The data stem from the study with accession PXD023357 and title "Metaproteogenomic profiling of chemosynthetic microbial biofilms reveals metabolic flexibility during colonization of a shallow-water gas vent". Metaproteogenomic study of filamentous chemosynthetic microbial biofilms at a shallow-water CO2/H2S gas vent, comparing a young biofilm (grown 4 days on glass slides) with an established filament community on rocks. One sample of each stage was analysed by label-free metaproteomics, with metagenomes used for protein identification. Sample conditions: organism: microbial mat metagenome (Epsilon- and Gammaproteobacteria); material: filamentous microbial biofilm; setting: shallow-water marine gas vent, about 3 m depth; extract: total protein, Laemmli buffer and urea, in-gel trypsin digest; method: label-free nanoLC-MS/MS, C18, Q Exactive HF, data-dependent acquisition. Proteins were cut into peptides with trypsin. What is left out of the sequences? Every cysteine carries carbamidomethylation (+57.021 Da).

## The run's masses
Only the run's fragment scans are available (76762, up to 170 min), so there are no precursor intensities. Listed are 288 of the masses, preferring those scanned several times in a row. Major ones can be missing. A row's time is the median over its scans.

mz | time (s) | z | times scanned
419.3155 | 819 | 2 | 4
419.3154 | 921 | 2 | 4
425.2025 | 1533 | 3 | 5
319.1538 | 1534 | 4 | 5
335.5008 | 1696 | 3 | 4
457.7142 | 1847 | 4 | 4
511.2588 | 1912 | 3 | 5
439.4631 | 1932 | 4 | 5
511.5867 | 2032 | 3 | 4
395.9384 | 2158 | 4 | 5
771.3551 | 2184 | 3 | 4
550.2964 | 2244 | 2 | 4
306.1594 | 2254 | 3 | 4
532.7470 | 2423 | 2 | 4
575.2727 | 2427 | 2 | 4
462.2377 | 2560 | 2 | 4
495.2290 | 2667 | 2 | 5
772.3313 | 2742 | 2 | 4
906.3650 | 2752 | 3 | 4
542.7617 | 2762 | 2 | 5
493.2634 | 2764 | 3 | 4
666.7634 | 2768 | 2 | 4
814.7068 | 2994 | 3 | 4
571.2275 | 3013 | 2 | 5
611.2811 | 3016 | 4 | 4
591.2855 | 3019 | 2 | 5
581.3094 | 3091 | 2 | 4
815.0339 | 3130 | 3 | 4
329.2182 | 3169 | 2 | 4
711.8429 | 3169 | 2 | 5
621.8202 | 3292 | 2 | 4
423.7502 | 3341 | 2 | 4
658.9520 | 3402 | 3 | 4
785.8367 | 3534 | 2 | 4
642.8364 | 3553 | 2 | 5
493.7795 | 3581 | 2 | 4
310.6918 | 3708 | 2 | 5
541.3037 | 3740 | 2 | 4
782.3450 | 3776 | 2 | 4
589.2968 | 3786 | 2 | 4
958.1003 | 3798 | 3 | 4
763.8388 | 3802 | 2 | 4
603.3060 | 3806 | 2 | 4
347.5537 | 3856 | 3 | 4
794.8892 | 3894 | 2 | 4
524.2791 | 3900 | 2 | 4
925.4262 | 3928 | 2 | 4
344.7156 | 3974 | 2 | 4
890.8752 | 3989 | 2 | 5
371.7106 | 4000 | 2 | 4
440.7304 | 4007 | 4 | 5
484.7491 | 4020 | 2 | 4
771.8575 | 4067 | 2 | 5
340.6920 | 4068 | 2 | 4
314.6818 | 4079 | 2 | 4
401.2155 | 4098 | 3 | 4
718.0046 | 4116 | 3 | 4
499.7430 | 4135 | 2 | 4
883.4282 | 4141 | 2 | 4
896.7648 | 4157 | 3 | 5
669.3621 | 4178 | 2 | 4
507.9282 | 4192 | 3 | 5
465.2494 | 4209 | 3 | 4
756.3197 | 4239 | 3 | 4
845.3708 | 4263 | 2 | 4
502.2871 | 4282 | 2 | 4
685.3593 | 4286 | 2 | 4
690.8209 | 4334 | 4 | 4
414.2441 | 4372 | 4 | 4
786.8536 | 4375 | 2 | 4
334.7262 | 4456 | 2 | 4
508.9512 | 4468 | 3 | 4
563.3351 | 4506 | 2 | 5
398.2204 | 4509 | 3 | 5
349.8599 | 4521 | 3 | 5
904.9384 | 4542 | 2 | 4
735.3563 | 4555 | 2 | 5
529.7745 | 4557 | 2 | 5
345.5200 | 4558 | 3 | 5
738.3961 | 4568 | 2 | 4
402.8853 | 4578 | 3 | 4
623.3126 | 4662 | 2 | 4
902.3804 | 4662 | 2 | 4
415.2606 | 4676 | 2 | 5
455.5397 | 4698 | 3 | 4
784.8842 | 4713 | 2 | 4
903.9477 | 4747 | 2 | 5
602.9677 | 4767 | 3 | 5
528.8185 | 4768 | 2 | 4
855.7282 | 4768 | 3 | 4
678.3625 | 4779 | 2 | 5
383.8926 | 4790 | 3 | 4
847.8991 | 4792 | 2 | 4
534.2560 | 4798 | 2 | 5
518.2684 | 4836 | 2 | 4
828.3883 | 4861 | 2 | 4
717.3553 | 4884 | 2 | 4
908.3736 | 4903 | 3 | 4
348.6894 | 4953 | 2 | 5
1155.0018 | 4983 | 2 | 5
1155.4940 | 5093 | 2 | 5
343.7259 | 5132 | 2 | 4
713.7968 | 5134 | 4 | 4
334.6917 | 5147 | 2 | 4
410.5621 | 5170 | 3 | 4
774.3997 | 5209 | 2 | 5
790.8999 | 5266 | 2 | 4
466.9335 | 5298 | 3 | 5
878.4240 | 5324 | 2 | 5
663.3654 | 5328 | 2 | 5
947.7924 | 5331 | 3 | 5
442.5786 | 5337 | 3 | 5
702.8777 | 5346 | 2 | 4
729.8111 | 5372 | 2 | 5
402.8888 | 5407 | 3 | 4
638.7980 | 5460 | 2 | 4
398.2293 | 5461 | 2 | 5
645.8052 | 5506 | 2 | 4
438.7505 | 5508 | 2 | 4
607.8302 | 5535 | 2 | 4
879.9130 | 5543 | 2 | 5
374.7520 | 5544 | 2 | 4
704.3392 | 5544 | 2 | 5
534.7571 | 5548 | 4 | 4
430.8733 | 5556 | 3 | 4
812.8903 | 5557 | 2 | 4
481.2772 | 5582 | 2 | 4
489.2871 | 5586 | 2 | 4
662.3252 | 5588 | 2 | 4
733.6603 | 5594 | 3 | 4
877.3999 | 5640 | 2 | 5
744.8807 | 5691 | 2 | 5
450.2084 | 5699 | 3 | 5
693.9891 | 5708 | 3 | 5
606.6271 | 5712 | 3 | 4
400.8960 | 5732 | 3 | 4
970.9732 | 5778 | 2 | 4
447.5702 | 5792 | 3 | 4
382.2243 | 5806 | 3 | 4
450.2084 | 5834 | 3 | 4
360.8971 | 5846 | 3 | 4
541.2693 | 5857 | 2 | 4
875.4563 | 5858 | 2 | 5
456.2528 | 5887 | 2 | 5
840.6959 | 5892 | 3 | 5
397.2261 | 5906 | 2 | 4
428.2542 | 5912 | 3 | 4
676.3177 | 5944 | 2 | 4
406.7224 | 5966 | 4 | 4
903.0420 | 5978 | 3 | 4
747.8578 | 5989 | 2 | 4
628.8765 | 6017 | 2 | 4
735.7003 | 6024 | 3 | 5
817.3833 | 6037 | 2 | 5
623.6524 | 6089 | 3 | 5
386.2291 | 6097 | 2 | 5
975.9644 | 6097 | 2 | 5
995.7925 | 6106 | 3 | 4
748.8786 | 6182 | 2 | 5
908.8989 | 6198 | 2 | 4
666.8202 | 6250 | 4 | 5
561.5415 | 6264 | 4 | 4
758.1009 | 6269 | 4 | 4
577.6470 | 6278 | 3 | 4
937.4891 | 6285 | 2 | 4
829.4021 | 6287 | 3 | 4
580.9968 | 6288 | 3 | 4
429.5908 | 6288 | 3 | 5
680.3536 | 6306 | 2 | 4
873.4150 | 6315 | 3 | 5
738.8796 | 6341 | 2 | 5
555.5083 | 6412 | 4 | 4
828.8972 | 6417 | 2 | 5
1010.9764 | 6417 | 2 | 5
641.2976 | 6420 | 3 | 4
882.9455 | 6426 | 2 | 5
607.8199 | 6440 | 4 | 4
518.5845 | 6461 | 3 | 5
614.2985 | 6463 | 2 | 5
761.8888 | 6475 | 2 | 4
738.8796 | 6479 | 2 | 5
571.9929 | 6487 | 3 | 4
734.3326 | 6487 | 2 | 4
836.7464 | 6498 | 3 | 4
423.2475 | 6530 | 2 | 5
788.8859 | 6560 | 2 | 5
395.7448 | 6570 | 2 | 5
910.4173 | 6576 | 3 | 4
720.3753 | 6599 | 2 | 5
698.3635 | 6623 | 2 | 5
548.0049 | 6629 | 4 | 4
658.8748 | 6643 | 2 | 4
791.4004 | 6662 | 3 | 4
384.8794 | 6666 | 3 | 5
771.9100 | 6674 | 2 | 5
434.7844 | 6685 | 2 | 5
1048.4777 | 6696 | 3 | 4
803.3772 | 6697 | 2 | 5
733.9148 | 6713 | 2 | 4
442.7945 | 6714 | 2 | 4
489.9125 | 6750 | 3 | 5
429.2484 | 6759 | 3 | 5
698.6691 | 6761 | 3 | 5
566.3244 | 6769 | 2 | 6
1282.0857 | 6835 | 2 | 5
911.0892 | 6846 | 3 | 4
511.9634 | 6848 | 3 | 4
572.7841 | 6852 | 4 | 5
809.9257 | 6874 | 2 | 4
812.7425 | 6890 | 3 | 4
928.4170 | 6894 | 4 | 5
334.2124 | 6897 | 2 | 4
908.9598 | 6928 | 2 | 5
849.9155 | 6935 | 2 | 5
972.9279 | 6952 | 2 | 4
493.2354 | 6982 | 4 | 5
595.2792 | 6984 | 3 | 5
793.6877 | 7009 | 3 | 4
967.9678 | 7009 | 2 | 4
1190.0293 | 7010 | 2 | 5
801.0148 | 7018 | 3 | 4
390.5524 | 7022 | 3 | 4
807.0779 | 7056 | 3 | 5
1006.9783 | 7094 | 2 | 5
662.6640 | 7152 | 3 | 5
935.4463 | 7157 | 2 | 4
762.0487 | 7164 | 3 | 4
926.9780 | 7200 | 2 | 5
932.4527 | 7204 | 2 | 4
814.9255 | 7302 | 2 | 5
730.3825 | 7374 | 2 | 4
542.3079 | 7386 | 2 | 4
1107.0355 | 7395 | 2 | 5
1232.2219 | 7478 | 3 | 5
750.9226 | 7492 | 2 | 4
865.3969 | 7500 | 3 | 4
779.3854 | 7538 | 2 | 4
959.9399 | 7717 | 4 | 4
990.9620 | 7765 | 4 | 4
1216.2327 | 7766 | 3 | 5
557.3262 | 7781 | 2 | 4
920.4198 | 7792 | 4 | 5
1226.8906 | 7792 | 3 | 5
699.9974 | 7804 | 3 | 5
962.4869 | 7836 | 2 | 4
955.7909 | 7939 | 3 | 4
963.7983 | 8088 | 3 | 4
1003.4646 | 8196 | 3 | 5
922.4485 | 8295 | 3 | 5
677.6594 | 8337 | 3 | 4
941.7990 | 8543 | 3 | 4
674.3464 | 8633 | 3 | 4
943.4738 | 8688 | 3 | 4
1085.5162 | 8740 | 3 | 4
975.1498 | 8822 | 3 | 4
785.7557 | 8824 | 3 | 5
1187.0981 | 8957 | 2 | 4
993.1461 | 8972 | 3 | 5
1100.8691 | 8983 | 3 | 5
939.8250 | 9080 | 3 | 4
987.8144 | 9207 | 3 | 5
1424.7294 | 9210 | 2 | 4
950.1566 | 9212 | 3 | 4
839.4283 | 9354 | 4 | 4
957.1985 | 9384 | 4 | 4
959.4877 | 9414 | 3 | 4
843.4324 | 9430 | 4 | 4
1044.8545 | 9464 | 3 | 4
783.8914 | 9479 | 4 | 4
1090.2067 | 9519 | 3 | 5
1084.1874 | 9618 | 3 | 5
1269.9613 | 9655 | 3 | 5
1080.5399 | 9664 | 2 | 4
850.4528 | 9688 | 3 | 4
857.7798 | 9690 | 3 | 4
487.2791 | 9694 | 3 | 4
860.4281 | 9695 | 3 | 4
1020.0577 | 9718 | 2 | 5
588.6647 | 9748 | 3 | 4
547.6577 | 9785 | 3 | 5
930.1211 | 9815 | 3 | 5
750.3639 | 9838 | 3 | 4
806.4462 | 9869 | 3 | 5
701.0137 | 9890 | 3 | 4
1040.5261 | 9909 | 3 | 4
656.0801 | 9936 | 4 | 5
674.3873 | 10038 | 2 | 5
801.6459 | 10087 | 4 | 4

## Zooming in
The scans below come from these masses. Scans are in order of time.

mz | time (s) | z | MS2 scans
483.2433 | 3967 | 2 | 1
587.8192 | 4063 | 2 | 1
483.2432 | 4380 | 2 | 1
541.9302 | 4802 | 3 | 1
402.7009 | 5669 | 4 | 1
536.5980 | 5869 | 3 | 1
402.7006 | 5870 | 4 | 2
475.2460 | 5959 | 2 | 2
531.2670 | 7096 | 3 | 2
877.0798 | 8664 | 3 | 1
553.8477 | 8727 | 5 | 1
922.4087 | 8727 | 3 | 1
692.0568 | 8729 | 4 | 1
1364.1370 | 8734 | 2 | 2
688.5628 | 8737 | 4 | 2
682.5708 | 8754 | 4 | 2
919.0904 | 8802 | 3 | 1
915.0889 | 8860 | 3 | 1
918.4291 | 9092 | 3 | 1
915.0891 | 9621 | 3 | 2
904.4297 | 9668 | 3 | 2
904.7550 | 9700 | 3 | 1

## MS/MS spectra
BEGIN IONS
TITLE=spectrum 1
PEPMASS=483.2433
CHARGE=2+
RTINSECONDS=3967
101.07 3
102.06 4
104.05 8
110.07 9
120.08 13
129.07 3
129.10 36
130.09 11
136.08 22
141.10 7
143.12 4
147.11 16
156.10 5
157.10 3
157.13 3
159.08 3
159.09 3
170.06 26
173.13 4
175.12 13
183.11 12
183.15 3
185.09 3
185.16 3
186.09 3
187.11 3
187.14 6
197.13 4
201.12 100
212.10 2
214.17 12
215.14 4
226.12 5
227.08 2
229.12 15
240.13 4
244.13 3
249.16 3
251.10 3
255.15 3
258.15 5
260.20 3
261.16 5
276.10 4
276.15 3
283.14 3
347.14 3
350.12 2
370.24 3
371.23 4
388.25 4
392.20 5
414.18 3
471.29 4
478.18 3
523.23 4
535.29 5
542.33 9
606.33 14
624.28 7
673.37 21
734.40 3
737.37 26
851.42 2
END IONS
Peak annotations: {"147.11": "y1", "260.20": "y2", "388.25": "y3", "535.29": "y4", "606.33": "y5", "737.37": "y6", "229.12": "b2", "129.10": "y1-H2O", "130.09": "y1-NH3", "370.24": "y3-H2O", "371.23": "y3-NH3", "471.29": "y4-CH4SO", "542.33": "y5-CH4SO", "673.37": "y6-CH4SO", "201.12": "a2", "347.14": "int. AM[Oxidation]Q", "350.12": "int. MAM[Oxidation]", "478.18": "int. MAM[Oxidation]Q", "101.07": "Q immonium", "104.05": "M immonium"}
Suggested sequence: DIMAM[Oxidation]QLK [very high, 99%]

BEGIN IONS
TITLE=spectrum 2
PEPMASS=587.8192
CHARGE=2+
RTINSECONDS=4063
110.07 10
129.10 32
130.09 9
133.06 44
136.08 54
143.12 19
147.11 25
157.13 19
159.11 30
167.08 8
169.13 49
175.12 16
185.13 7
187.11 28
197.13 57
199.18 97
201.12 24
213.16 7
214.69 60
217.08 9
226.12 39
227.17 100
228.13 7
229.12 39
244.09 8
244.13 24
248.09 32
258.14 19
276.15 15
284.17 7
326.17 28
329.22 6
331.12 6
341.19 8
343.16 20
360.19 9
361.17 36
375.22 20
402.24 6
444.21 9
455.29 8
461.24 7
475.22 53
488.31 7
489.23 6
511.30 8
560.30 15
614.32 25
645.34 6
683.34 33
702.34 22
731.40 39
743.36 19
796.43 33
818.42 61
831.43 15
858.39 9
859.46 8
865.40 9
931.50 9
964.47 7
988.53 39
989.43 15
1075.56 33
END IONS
Peak annotations: {"147.11": "y1", "276.15": "y2", "375.22": "y3", "488.31": "y4", "731.40": "y6", "818.42": "y7", "931.50": "y8", "988.53": "y9", "1075.56": "y10", "187.11": "b2", "244.13": "b3", "129.10": "y1-H2O", "130.09": "y1-NH3", "258.14": "y2-H2O", "226.12": "b3-H2O", "159.11": "a2", "331.12": "int. SNE", "444.21": "int. LSNE"}
Suggested sequence: VSGLSNEIVEK [very high, 99%]
Probable second peptide in the scan: SASDKNVYVIGDAVGHK, charge 3, m/z 587.30; its peaks: y2 284.17, y3 341.19, b5 489.23, y5 511.30, y7 683.34, b7 702.34, y8 796.43, b8 865.40, b9 964.47

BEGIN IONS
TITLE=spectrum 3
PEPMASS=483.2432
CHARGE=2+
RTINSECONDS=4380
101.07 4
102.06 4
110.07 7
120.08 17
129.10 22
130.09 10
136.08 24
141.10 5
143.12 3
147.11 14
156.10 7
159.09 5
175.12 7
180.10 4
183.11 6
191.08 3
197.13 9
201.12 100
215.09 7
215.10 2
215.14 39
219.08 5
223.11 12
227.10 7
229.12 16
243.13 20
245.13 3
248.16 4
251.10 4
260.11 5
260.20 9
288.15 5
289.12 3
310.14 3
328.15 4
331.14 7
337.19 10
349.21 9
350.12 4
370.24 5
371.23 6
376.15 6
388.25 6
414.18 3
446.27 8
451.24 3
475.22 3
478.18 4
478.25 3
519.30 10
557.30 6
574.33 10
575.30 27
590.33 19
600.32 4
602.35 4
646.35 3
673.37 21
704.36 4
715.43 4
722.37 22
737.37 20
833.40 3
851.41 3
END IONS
Same precursor as scan 1, but 7 min later. A modification may sit on another residue here, which would move the fragments between the two sites. The peaks in common include that scan's b2, y1, y2, y3 and y6.
Peak annotations: {"147.11": "y1", "260.20": "y2", "388.25": "y3", "519.30": "y4", "590.33": "y5", "737.37": "y6", "229.12": "b2", "376.15": "b3", "129.10": "y1-H2O", "130.09": "y1-NH3", "370.24": "y3-H2O", "371.23": "y3-NH3", "673.37": "y6-CH4SO", "201.12": "a2", "451.24": "p-CH4SO²⁺", "331.14": "int. AMQ", "350.12": "int. M[Oxidation]AM", "478.18": "int. M[Oxidation]AMQ", "101.07": "Q immonium"}
Suggested sequence: DIM[Oxidation]AMQLK [very high, 99%]

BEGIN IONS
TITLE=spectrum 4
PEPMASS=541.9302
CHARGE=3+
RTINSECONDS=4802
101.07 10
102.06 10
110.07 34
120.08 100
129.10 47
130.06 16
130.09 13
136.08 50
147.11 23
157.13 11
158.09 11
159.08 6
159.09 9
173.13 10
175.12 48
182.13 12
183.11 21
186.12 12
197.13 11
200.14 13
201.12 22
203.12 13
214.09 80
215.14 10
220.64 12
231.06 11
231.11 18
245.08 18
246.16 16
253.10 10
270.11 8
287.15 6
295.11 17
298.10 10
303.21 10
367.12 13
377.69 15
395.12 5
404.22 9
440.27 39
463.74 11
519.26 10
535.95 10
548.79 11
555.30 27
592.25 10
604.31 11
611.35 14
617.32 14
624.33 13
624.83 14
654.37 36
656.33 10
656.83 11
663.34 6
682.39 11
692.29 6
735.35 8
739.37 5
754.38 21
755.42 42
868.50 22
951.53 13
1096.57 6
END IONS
Peak annotations: {"175.12": "y1", "303.21": "y2", "440.27": "y3", "220.64": "y3²⁺", "555.30": "y4", "654.37": "y5", "755.42": "y6", "868.50": "y7", "295.11": "b2", "158.09": "y1-NH3", "951.53": "y8-CH4SO", "656.33": "y10-H2O²⁺", "656.83": "y10-NH3²⁺", "231.11": "b2-CH4SO", "692.29": "b5-CH4SO", "101.07": "Q immonium", "110.07": "H immonium", "120.08": "F immonium", "159.09": "W immonium"}
Suggested sequence: FM[Oxidation]QWM[Oxidation]LTVDHKR [very high, 99%]

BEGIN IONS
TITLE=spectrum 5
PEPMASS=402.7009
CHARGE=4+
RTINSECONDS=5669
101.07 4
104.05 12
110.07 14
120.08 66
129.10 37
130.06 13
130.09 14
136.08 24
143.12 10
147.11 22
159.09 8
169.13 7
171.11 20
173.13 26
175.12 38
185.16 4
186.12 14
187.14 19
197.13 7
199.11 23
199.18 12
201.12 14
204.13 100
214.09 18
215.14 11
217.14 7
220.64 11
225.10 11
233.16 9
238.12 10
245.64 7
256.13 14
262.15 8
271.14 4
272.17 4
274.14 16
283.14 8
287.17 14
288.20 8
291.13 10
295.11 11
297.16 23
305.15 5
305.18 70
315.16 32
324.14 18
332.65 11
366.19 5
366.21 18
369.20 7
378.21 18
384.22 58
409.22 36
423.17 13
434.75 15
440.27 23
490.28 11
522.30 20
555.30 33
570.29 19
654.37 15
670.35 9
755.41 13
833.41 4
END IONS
Compared with scan 4, the neutral mass is about 15.99 Da lighter. Shared peaks include that scan's b2, y1, y3, y3²⁺, y4, y5 and y6.
Peak annotations: {"175.12": "y1", "440.27": "y3", "220.64": "y3²⁺", "555.30": "y4", "654.37": "y5", "755.41": "y6", "378.21": "y6²⁺", "434.75": "y7²⁺", "295.11": "b2", "423.17": "b3", "369.20": "y6-H2O²⁺", "101.07": "Q immonium", "104.05": "M immonium", "110.07": "H immonium", "120.08": "F immonium", "159.09": "W immonium"}
Suggested sequence: FM[Oxidation]QWMLTVDHKR [high, 95%]

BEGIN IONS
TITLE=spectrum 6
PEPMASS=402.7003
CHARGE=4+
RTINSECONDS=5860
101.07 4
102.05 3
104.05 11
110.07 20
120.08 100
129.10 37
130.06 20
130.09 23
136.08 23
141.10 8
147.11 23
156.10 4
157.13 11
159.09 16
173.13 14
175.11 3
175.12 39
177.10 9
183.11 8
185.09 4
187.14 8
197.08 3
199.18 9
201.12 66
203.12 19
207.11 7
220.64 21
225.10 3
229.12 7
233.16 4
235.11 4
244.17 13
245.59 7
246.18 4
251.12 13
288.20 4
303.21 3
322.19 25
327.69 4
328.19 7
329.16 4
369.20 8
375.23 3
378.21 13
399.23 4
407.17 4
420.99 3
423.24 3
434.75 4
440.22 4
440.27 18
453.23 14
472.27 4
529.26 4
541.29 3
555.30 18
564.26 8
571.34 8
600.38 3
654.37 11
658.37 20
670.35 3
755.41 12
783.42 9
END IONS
Same precursor as scan 5, but 3 min later. A modification may sit on another residue here, which would move the fragments between the two sites. Recurring here: that scan's y1, y3, y3²⁺, y4, y5, y6, y6²⁺ and y7²⁺.
Peak annotations: {"175.12": "y1", "303.21": "y2", "440.27": "y3", "220.64": "y3²⁺", "555.30": "y4", "654.37": "y5", "327.69": "y5²⁺", "755.41": "y6", "378.21": "y6²⁺", "434.75": "y7²⁺", "407.17": "b3", "369.20": "y6-H2O²⁺", "251.12": "a2", "101.07": "Q immonium", "104.05": "M immonium", "110.07": "H immonium", "120.08": "F immonium", "159.09": "W immonium"}
Suggested sequence: FMQWM[Oxidation]LTVDHKR [high, 95%]

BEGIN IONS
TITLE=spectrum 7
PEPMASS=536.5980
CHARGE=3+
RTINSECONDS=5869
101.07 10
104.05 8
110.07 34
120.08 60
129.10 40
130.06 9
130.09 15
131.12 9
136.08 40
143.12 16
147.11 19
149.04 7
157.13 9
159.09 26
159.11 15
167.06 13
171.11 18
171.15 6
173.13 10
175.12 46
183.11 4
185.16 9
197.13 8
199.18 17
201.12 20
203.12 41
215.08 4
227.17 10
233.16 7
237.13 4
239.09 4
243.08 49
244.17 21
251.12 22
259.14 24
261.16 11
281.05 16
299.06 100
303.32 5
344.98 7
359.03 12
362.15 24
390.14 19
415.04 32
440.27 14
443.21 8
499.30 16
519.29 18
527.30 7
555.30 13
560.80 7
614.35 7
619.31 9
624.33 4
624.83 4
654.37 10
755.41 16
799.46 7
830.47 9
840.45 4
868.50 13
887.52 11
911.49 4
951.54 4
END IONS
The same neutral mass as scan 6, in a different charge state and at about the same time. Shared peaks include that scan's y1, y3, y4, y5 and y6.
Peak annotations: {"175.12": "y1", "440.27": "y3", "555.30": "y4", "654.37": "y5", "755.41": "y6", "868.50": "y7", "951.54": "y8-CH4SO", "390.14": "b3-NH3", "251.12": "a2", "101.07": "Q immonium", "104.05": "M immonium", "110.07": "H immonium", "120.08": "F immonium", "159.09": "W immonium"}
Suggested sequence: FMQWM[Oxidation]LTVDHKR [high, 85%]; else FM[Oxidation]QWMLTVDHKR [very low, 10%]

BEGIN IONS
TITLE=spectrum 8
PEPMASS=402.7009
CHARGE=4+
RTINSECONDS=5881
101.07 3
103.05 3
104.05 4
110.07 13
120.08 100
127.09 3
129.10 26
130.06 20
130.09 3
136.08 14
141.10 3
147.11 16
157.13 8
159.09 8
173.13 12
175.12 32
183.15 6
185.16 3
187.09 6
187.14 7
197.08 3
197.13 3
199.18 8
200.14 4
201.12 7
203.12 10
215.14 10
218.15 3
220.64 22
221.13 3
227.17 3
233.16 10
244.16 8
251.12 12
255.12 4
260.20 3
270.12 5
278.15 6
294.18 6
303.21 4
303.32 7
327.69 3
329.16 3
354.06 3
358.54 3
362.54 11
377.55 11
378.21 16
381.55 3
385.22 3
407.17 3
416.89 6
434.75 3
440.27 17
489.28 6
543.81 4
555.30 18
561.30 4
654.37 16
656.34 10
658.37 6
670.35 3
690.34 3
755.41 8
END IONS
Same precursor as scan 5, but 4 min later. A modification may sit on another residue here, which would move the fragments between the two sites. Shared peaks include that scan's y1, y3, y3²⁺, y4, y5, y6, y6²⁺ and y7²⁺.
Peak annotations: {"175.12": "y1", "303.21": "y2", "440.27": "y3", "220.64": "y3²⁺", "555.30": "y4", "278.15": "y4²⁺", "654.37": "y5", "327.69": "y5²⁺", "755.41": "y6", "378.21": "y6²⁺", "434.75": "y7²⁺", "407.17": "b3", "656.34": "y10-H2O²⁺", "251.12": "a2", "173.13": "int. TV-CO", "187.14": "int. LT-CO", "197.13": "int. LT-H2O", "201.12": "int. TV", "215.14": "int. LT", "101.07": "Q immonium", "104.05": "M immonium", "110.07": "H immonium", "120.08": "F immonium", "159.09": "W immonium"}
Suggested sequence: FMQWM[Oxidation]LTVDHKR [high, 90%]; else FM[Oxidation]QWMLTVDHKR [very low, 10%]

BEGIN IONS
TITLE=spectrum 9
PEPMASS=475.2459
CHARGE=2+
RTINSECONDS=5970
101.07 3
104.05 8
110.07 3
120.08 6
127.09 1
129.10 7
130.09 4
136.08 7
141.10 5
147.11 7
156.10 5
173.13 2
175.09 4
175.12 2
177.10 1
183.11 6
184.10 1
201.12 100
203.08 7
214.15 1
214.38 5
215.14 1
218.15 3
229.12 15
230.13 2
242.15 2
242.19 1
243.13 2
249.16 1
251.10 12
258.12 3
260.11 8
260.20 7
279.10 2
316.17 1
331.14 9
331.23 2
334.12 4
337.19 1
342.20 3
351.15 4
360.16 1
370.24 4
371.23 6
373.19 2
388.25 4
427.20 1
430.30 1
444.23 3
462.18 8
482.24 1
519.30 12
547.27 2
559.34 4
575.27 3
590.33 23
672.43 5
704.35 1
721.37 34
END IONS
Compared with scan 3, this peptide measures about 15.99 Da lighter. The peaks in common include scan 3's b2, y1, y2, y3, y4 and y5. Moved by the same mass: that scan's b3 to 360.16, y6 to 721.37.
Peak annotations: {"147.11": "y1", "260.20": "y2", "388.25": "y3", "519.30": "y4", "590.33": "y5", "721.37": "y6", "229.12": "b2", "360.16": "b3", "129.10": "y1-H2O", "130.09": "y1-NH3", "242.19": "y2-H2O", "370.24": "y3-H2O", "371.23": "y3-NH3", "704.35": "y6-NH3", "201.12": "a2", "175.09": "int. MA-CO", "203.08": "int. MA", "214.15": "int. QL-CO", "242.15": "int. QL", "260.11": "int. MQ", "316.17": "int. IMA", "331.14": "int. AMQ", "334.12": "int. MAM", "373.19": "int. MQL", "444.23": "int. AMQL", "462.18": "int. MAMQ", "101.07": "Q immonium", "104.05": "M immonium"}
Suggested sequence: DIMAMQLK [very high, 99%]

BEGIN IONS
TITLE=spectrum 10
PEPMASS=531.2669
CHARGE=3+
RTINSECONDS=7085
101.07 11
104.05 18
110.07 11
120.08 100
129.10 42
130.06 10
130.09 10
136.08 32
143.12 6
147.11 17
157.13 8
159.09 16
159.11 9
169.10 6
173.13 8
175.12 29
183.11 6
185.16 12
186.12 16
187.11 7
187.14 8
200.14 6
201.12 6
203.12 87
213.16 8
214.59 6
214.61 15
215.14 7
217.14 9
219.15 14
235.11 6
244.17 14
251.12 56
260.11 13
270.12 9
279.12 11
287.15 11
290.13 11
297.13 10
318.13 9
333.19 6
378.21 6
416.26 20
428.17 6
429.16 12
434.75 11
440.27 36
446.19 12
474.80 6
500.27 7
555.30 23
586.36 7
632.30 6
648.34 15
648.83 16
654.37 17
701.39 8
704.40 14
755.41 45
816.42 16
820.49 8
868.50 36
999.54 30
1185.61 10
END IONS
Compared with scan 6, the neutral mass is about 15.99 Da lighter. Recurring here: that scan's y1, y3, y4, y5, y6, y6²⁺ and y7²⁺.
Peak annotations: {"175.12": "y1", "440.27": "y3", "555.30": "y4", "654.37": "y5", "755.41": "y6", "378.21": "y6²⁺", "868.50": "y7", "434.75": "y7²⁺", "999.54": "y8", "500.27": "y8²⁺", "1185.61": "y9", "279.12": "b2", "648.34": "y10-H2O²⁺", "648.83": "y10-NH3²⁺", "251.12": "a2", "173.13": "int. TV-CO", "183.11": "int. TV-H2O", "187.14": "int. LT-CO", "201.12": "int. TV", "215.14": "int. LT", "260.11": "int. MQ", "290.13": "int. WM-CO", "318.13": "int. WM", "446.19": "int. MQW", "101.07": "Q immonium", "104.05": "M immonium", "110.07": "H immonium", "120.08": "F immonium", "159.09": "W immonium"}
Suggested sequence: FMQWMLTVDHKR [very high, 99%]

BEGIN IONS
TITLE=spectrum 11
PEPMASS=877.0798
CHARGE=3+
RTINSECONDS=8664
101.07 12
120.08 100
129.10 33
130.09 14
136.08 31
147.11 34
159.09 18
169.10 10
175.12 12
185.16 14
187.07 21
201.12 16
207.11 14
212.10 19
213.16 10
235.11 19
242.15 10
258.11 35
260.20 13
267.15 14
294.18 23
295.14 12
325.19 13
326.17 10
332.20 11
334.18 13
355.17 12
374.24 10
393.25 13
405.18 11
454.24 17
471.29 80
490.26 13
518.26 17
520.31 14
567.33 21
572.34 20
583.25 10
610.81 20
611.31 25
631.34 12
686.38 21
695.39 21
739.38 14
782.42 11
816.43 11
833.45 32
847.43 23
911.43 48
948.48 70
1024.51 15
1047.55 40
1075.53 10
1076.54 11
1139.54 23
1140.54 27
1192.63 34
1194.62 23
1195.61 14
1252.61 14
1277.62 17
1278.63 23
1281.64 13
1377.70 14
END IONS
Peak annotations: no assignments
Suggested sequence: no peptide assigned

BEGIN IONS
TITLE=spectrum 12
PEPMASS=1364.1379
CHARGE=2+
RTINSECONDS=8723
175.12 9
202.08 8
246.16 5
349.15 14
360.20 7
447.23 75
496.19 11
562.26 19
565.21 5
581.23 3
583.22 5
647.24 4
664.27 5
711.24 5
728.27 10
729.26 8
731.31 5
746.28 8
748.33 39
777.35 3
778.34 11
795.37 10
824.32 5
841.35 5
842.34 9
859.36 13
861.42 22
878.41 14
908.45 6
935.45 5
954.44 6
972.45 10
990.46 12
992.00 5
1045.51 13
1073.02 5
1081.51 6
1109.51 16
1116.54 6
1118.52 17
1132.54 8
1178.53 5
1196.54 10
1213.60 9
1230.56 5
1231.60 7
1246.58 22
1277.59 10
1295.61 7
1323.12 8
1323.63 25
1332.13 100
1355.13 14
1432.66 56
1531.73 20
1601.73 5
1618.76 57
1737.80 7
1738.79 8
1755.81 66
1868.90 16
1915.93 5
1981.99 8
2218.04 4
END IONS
Peak annotations: {"175.12": "y1", "246.16": "y2", "360.20": "y3", "447.23": "y4", "562.26": "y5", "748.33": "y6", "861.42": "y7", "990.46": "y8", "1118.52": "y9", "1246.58": "y10", "1432.66": "y11", "1531.73": "y12", "1618.76": "y13", "1755.81": "y14", "878.41": "y14²⁺", "1868.90": "y15", "1981.99": "y16", "1073.02": "y17²⁺", "1116.54": "y18²⁺", "202.08": "b2", "349.15": "b3", "496.19": "b4", "583.22": "b5", "746.28": "b6", "859.36": "b7", "972.45": "b8", "1109.51": "b9", "1196.54": "b10", "1295.61": "b11", "1737.80": "b14", "731.31": "y6-NH3", "1601.73": "y13-NH3", "1738.79": "y14-NH3", "565.21": "b5-H2O", "728.27": "b6-H2O", "729.26": "b6-NH3", "795.37": "b7-CH4SO", "841.35": "b7-H2O", "842.34": "b7-NH3", "908.45": "b8-CH4SO", "954.44": "b8-H2O", "1045.51": "b9-CH4SO", "1132.54": "b10-CH4SO", "1178.53": "b10-H2O", "1231.60": "b11-CH4SO", "1277.59": "b11-H2O", "1915.93": "b16-CH4SO", "1081.51": "a9", "1332.13": "p-CH4SO²⁺", "1355.13": "p-H2O²⁺"}
Suggested sequence: SNFM[Oxidation]SYLIHSVWQQEIWDSNAR [very high, 99%]

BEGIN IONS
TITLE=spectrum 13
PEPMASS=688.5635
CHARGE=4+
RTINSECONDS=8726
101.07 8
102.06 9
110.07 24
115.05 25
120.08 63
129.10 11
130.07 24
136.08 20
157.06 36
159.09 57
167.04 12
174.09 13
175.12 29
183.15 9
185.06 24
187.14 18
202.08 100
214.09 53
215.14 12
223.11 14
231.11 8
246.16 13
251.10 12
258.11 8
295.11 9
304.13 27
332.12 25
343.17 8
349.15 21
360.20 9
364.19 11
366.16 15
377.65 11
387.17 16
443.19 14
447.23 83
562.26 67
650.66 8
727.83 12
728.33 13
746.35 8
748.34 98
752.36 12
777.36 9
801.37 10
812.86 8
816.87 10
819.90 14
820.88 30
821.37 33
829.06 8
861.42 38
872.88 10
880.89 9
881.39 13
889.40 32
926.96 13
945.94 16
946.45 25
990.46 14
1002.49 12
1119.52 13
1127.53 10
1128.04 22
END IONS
Peak annotations: no assignments
Suggested sequence: unassigned

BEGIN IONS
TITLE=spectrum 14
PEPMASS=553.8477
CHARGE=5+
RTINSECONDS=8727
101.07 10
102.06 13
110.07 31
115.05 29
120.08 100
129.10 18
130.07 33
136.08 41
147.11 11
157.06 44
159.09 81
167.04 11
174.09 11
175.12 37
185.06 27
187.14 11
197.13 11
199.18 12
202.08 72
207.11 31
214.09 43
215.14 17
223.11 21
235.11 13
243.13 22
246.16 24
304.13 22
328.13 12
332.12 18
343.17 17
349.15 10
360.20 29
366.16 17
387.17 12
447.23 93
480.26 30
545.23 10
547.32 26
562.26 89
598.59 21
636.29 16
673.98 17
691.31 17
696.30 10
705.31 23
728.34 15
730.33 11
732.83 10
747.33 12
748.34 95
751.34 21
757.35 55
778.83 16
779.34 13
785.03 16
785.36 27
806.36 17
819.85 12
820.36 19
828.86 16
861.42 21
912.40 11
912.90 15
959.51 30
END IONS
Relative to scan 12, this peptide measures about 37.94 Da heavier. The peaks in common include that scan's b3, y1, y2, y3, y4, y5, y6 and y7.
Peak annotations: {"175.12": "y1", "246.16": "y2", "360.20": "y3", "447.23": "y4", "562.26": "y5", "748.34": "y6", "861.42": "y7", "828.86": "y13²⁺", "598.59": "y14³⁺", "636.29": "y15³⁺", "673.98": "y16³⁺", "728.34": "y17³⁺", "757.35": "y18³⁺", "806.36": "y19³⁺", "202.08": "b2", "349.15": "b3", "343.17": "y3-NH3", "545.23": "y5-NH3", "730.33": "y6-H2O", "366.16": "y6-NH3²⁺", "819.85": "y13-H2O²⁺", "185.06": "b2-NH3", "332.12": "b3-NH3", "732.83": "b12-NH3²⁺", "174.09": "a2", "101.07": "Q immonium", "110.07": "H immonium", "120.08": "F immonium", "136.08": "Y immonium", "159.09": "W immonium"}
Suggested sequence: SNFM[Oxidation]SYLIHSVWQQEIWDSNAR with a calcium ion in place of two protons (+37.947 Da); the site is not settled [moderate, 75%]; else SNFMSYLIHSVW[Oxidation]QQEIWDSNAR with a calcium ion in place of two protons (+37.947 Da); the site is not settled [very low, 5%]

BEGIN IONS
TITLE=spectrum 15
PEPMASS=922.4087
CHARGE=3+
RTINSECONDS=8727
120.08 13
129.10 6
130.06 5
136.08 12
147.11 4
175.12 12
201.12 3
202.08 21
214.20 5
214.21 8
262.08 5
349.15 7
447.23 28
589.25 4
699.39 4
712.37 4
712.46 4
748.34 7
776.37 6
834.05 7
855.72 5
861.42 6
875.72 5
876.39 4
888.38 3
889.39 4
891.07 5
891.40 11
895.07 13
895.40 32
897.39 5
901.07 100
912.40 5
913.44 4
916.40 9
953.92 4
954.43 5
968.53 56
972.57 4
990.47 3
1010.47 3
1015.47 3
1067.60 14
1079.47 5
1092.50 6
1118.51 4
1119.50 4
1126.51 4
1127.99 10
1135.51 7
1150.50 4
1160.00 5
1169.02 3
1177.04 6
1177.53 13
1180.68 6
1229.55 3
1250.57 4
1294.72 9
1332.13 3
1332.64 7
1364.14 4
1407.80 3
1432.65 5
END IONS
Peak annotations: no assignments
Suggested sequence: unidentified

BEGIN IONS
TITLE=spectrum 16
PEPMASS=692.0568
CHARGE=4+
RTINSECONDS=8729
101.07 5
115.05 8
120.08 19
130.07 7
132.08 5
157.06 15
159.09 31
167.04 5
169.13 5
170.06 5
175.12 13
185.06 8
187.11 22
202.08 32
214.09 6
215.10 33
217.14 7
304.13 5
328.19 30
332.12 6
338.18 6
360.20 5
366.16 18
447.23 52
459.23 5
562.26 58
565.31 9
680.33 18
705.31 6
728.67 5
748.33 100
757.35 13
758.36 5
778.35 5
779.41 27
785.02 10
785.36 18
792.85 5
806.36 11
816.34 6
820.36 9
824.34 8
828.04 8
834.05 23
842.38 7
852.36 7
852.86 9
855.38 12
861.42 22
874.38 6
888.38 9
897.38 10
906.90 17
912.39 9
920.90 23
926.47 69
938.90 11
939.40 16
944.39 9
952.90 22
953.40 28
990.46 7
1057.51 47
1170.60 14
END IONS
Peak annotations: no assignments
Suggested sequence: none found

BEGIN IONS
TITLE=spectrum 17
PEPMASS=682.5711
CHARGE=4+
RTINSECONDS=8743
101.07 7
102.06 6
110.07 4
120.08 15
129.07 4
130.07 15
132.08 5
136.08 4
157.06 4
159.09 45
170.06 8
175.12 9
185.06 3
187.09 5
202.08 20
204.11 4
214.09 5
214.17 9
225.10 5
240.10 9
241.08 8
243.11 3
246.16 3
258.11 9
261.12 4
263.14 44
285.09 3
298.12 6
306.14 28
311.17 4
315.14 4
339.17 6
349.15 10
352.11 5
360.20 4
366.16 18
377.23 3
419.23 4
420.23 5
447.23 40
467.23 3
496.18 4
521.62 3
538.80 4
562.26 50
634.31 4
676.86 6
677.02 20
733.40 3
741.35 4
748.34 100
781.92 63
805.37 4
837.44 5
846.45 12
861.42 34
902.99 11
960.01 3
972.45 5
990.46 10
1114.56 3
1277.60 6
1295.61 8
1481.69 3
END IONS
Same neutral mass as scan 12, in a different charge state and at about the same time. Shared peaks include scan 12's y1, y2, y3, y4, y5, y6, y7 and y8.
Peak annotations: {"175.12": "y1", "246.16": "y2", "360.20": "y3", "447.23": "y4", "562.26": "y5", "748.34": "y6", "861.42": "y7", "990.46": "y8", "202.08": "b2", "349.15": "b3", "496.18": "b4", "972.45": "b8", "1295.61": "b11", "1481.69": "b12", "741.35": "b12²⁺", "805.37": "b13²⁺", "366.16": "y6-NH3²⁺", "185.06": "b2-NH3", "1277.60": "b11-H2O", "225.10": "int. HS", "240.10": "int. QE-H2O", "258.11": "int. QE", "315.14": "int. WQ", "101.07": "Q immonium", "102.06": "E immonium", "110.07": "H immonium", "120.08": "F immonium", "136.08": "Y immonium", "159.09": "W immonium"}
Suggested sequence: SNFM[Oxidation]SYLIHSVWQQEIWDSNAR [very high, 99%]

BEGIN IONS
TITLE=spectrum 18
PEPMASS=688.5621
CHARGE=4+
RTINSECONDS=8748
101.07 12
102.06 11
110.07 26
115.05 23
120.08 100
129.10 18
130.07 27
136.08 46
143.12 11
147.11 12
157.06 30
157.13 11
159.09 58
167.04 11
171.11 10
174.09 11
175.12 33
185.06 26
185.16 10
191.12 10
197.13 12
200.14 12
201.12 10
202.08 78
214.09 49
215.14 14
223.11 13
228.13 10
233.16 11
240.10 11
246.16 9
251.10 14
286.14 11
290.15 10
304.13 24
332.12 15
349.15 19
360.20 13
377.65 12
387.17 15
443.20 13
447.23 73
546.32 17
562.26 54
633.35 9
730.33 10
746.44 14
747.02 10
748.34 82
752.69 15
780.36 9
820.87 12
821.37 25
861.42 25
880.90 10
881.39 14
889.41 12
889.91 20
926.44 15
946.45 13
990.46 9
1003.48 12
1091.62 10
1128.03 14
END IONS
Compared with scan 12, this peptide measures about 23.96 Da heavier. Shared peaks include that scan's b3, y1, y2, y3, y4, y5, y6 and y7.
Peak annotations: {"175.12": "y1", "246.16": "y2", "360.20": "y3", "447.23": "y4", "562.26": "y5", "748.34": "y6", "861.42": "y7", "1003.48": "y16²⁺", "752.69": "y18³⁺", "202.08": "b2", "349.15": "b3", "730.33": "y6-H2O", "881.39": "y14-H2O²⁺", "185.06": "b2-NH3", "332.12": "b3-NH3", "174.09": "a2", "223.11": "int. SY-CO", "251.10": "int. SY", "101.07": "Q immonium", "110.07": "H immonium", "120.08": "F immonium", "136.08": "Y immonium", "159.09": "W immonium"}
Suggested sequence: SNFM[Oxidation]SYLIHSVWQQEIWDSNAR, carrying an aluminium ion in place of three protons (+23.958 Da) at an undetermined site [moderate, 80%]; else SNFMSYLIHSVW[Oxidation]QQEIWDSNAR + an aluminium ion in place of three protons (+23.958 Da) (site open) [very low, 5%]

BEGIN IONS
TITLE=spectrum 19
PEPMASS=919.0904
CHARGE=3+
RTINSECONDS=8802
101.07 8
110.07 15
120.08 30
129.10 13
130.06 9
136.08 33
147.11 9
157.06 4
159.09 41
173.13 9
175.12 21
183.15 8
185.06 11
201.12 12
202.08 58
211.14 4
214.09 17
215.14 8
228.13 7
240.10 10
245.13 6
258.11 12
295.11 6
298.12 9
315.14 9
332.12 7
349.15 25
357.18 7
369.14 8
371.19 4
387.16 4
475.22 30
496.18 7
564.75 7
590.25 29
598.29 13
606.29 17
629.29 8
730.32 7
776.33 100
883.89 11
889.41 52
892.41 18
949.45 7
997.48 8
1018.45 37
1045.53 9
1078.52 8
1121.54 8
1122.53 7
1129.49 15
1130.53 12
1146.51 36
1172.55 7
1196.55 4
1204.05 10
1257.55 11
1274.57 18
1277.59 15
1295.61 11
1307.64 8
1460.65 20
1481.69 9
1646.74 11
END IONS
Compared with scan 12, the neutral mass is about 27.99 Da heavier. Shared peaks include that scan's b2, b3, b4, b11 and y1. Moved by the same mass: scan 12's y4 to 475.22, y5 to 590.25, y6 to 776.33, y7 to 889.41, y8 to 1018.45.
Peak annotations: {"175.12": "y1", "475.22": "y4", "590.25": "y5", "776.33": "y6", "889.41": "y7", "1018.45": "y8", "1146.51": "y9", "1274.57": "y10", "1460.65": "y11", "1646.74": "y13", "892.41": "y14²⁺", "1130.53": "y18²⁺", "1204.05": "y19²⁺", "1277.59": "y20²⁺", "202.08": "b2", "349.15": "b3", "496.18": "b4", "1295.61": "b11", "1481.69": "b12", "1129.49": "y9-NH3", "564.75": "y9-H2O²⁺", "1257.55": "y10-NH3", "883.89": "y14-NH3²⁺", "1121.54": "y18-H2O²⁺", "185.06": "b2-NH3", "332.12": "b3-NH3", "240.10": "int. QE-H2O", "258.11": "int. QE", "295.11": "int. FM[Oxidation]", "315.14": "int. WQ", "371.19": "int. QEI", "101.07": "Q immonium", "110.07": "H immonium", "120.08": "F immonium", "136.08": "Y immonium", "159.09": "W immonium"}
Suggested sequence: SNFM[Oxidation]SYLIHSVWQQEIWDS[Formyl]NAR [high, 85%]

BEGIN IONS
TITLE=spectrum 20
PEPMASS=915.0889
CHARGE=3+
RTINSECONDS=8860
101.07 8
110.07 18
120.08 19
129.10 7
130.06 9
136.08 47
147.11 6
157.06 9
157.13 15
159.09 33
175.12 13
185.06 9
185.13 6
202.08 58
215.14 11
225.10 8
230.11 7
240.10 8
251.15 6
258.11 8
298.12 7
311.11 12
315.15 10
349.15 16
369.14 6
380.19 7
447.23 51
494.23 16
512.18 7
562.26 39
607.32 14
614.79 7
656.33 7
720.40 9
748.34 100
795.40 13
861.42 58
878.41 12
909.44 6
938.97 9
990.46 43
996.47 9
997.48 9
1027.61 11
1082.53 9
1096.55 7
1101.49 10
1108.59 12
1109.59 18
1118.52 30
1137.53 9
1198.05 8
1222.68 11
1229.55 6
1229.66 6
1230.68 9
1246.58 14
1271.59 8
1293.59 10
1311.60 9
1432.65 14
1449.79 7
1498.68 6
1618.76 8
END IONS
Relative to scan 12, the neutral mass is about 15.98 Da heavier. The peaks in common include scan 12's y6, y7, y8, y9, y10, y11, y13 and y14²⁺. Moved by the same mass: scan 12's b4 to 512.18, b11 to 1311.60.
Peak annotations: {"175.12": "y1", "447.23": "y4", "562.26": "y5", "748.34": "y6", "861.42": "y7", "990.46": "y8", "1118.52": "y9", "1246.58": "y10", "1432.65": "y11", "1618.76": "y13", "878.41": "y14²⁺", "1198.05": "y19²⁺", "1271.59": "y20²⁺", "202.08": "b2", "349.15": "b3", "512.18": "b4", "1311.60": "b11", "1101.49": "y9-NH3", "1229.55": "y10-NH3", "614.79": "y10-H2O²⁺", "185.06": "b2-NH3", "1293.59": "b11-H2O", "225.10": "int. HS", "230.11": "int. QE-CO", "240.10": "int. QE-H2O", "251.15": "int. IH", "258.11": "int. QE", "311.11": "int. FM[Dioxidation]", "315.15": "int. WQ", "101.07": "Q immonium", "110.07": "H immonium", "120.08": "F immonium", "136.08": "Y immonium", "159.09": "W immonium"}
Suggested sequence: SNFM[Dioxidation]SYLIHSVWQQEIWDSNAR [high, 90%]

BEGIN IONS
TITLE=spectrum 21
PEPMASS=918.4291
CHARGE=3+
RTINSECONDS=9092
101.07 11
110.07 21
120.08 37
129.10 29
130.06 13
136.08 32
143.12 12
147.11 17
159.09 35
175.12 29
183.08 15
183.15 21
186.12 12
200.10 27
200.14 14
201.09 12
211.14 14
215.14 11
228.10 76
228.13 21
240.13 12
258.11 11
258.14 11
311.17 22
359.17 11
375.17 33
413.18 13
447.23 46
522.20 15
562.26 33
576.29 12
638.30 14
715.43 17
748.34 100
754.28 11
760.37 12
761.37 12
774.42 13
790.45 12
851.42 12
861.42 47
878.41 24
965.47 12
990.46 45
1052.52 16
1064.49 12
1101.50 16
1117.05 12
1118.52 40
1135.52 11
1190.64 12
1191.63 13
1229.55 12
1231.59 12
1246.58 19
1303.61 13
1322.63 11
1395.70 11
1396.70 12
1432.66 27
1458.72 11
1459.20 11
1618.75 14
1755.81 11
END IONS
Relative to scan 12, this peptide measures about 26.00 Da heavier. The peaks in common include that scan's y7, y8, y9, y10, y11, y13, y14 and y14²⁺. Moved by the same mass: that scan's b4 to 522.20, b9 to 1135.52.
Peak annotations: {"175.12": "y1", "447.23": "y4", "562.26": "y5", "748.34": "y6", "861.42": "y7", "990.46": "y8", "1118.52": "y9", "1246.58": "y10", "1432.66": "y11", "1618.75": "y13", "1755.81": "y14", "878.41": "y14²⁺", "228.10": "b2", "375.17": "b3", "522.20": "b4", "1135.52": "b9", "1101.50": "y9-NH3", "1229.55": "y10-NH3", "754.28": "b6-H2O", "1303.61": "b11-H2O", "200.10": "a2", "258.11": "int. QE", "101.07": "Q immonium", "110.07": "H immonium", "120.08": "F immonium", "136.08": "Y immonium", "159.09": "W immonium"}
Suggested sequence: [Delta:H(2)C(2)]-SNFM[Oxidation]SYLIHSVWQQEIWDSNAR [high, 85%]

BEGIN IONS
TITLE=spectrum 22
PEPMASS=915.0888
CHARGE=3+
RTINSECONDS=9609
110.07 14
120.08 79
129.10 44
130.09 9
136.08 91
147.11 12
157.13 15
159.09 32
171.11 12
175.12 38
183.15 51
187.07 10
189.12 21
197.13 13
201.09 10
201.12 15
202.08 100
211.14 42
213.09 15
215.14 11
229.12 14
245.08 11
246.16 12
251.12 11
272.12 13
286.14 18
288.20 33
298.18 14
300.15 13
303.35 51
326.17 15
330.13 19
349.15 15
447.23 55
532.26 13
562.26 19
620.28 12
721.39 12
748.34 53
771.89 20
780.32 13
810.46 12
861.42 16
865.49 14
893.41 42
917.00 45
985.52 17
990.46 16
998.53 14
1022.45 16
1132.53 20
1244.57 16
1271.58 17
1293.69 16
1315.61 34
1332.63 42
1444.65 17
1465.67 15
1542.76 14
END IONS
Peak annotations: {"175.12": "y1", "246.16": "y2", "447.23": "y4", "562.26": "y5", "780.32": "y6", "893.41": "y7", "1022.45": "y8", "1132.53": "y18²⁺", "1271.58": "y20²⁺", "202.08": "b2", "349.15": "b3", "1465.67": "b12", "861.42": "b14²⁺", "110.07": "H immonium", "120.08": "F immonium", "136.08": "Y immonium", "159.09": "W immonium"}
Suggested sequence: SNFMSYLIHSVWQQEIW[Dioxidation]DSNAR [very low, 35%]; else SNFMSYLIHSVW[Dioxidation]QQEIWDSNAR [very low, 35%]

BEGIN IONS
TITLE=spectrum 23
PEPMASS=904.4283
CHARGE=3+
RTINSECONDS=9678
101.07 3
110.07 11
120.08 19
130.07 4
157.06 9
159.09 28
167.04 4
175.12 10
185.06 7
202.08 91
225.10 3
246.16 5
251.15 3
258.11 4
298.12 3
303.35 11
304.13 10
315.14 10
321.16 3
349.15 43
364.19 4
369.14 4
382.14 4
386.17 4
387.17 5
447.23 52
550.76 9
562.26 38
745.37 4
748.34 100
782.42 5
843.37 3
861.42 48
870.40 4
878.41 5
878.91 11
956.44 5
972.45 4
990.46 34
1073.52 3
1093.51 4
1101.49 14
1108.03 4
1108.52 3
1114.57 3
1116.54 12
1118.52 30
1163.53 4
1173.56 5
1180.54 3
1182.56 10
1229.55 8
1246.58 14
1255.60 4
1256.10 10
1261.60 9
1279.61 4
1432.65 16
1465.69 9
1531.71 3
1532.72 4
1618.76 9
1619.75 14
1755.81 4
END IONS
Against scan 17, this peptide measures about 15.99 Da lighter. The peaks in common include that scan's b3, y1, y2, y4, y5, y6, y7 and y8. Shifted by that mass: scan 17's b8 to 956.44, b11 to 1279.61, b12 to 1465.69.
Peak annotations: {"175.12": "y1", "246.16": "y2", "447.23": "y4", "562.26": "y5", "748.34": "y6", "861.42": "y7", "990.46": "y8", "1118.52": "y9", "1246.58": "y10", "1432.65": "y11", "1531.71": "y12", "1618.76": "y13", "1755.81": "y14", "878.41": "y14²⁺", "1116.54": "y18²⁺", "1255.60": "y20²⁺", "202.08": "b2", "349.15": "b3", "843.37": "b7", "956.44": "b8", "1093.51": "b9", "1180.54": "b10", "1279.61": "b11", "1465.69": "b12", "972.45": "y8-H2O", "1101.49": "y9-NH3", "550.76": "y9-H2O²⁺", "1229.55": "y10-NH3", "1108.03": "y18-NH3²⁺", "1173.56": "y19-NH3²⁺", "185.06": "b2-NH3", "1261.60": "b11-H2O", "321.16": "a3", "225.10": "int. HS", "251.15": "int. IH", "258.11": "int. QE", "315.14": "int. WQ", "364.19": "int. SYL", "382.14": "int. MSY", "386.17": "int. QQE", "101.07": "Q immonium", "110.07": "H immonium", "120.08": "F immonium", "159.09": "W immonium", "1256.10": "y20²⁺ iso1", "1532.72": "y12 iso1", "1619.75": "y13 iso1"}
Suggested sequence: SNFMSYLIHSVWQQEIWDSNAR [very high, 99%]

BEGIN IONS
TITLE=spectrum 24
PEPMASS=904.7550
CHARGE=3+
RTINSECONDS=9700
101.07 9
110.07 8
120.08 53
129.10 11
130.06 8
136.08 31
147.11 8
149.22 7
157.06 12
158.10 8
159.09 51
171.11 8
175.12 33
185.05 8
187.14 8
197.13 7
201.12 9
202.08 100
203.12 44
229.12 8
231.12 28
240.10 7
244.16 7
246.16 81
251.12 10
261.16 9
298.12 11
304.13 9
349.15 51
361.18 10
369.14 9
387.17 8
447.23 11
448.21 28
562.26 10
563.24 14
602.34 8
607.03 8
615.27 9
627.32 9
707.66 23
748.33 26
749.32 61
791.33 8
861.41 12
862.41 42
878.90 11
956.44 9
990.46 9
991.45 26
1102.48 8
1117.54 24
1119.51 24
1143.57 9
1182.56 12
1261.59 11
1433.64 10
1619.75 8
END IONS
Compared with scan 23, the neutral mass is about 0.98 Da heavier. Shared peaks include scan 23's b2, b3, b8, y1 and y2. Moved by the same mass: that scan's y4 to 448.21, y5 to 563.24, y6 to 749.32, y7 to 862.41, y8 to 991.45.
Peak annotations: {"175.12": "y1", "246.16": "y2", "361.18": "y3", "448.21": "y4", "563.24": "y5", "749.32": "y6", "862.41": "y7", "991.45": "y8", "1119.51": "y9", "1433.64": "y11", "1619.75": "y13", "878.90": "y14²⁺", "1182.56": "y19²⁺", "202.08": "b2", "349.15": "b3", "956.44": "b8", "861.41": "b14²⁺", "1102.48": "y9-NH3", "615.27": "y10-H2O²⁺", "185.05": "b2-NH3", "1261.59": "b11-H2O", "101.07": "Q immonium", "110.07": "H immonium", "120.08": "F immonium", "136.08": "Y immonium", "159.09": "W immonium"}
Suggested sequence: SNFMSYLIHSVWQQEIWDSN[Deamidated]AR [very high, 99%]

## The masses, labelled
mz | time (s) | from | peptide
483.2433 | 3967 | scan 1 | DIMAM[Oxidation]QLK
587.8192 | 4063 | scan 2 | VSGLSNEIVEK
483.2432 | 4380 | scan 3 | DIM[Oxidation]AMQLK
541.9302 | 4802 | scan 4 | FM[Oxidation]QWM[Oxidation]LTVDHKR
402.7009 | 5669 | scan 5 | FM[Oxidation]QWMLTVDHKR
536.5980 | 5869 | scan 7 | FMQWM[Oxidation]LTVDHKR (site uncertain)
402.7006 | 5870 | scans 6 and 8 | FMQWM[Oxidation]LTVDHKR
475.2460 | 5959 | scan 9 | DIMAMQLK
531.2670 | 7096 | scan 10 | FMQWMLTVDHKR
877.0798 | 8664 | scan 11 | unknown
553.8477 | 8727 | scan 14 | SNFM[Oxidation]SYLIHSVWQQEIWDSNAR with a calcium ion in place of two protons (+37.947 Da); the site is not settled (site uncertain)
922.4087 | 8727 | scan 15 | unknown
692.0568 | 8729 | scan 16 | unknown
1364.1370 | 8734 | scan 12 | SNFM[Oxidation]SYLIHSVWQQEIWDSNAR
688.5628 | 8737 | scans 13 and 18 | SNFM[Oxidation]SYLIHSVWQQEIWDSNAR with an aluminium ion in place of three protons (+23.958 Da); the site is not settled (site uncertain)
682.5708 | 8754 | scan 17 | SNFM[Oxidation]SYLIHSVWQQEIWDSNAR
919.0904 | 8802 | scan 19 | SNFM[Oxidation]SYLIHSVWQQEIWDS[Formyl]NAR
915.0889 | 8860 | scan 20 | SNFM[Dioxidation]SYLIHSVWQQEIWDSNAR
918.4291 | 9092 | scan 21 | [Delta:H(2)C(2)]-SNFM[Oxidation]SYLIHSVWQQEIWDSNAR
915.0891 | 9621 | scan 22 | SNFMSYLIHSVWQQEIW[Dioxidation]DSNAR (only a guess)
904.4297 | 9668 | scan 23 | SNFMSYLIHSVWQQEIWDSNAR
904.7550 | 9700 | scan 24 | SNFMSYLIHSVWQQEIWDSN[Deamidated]AR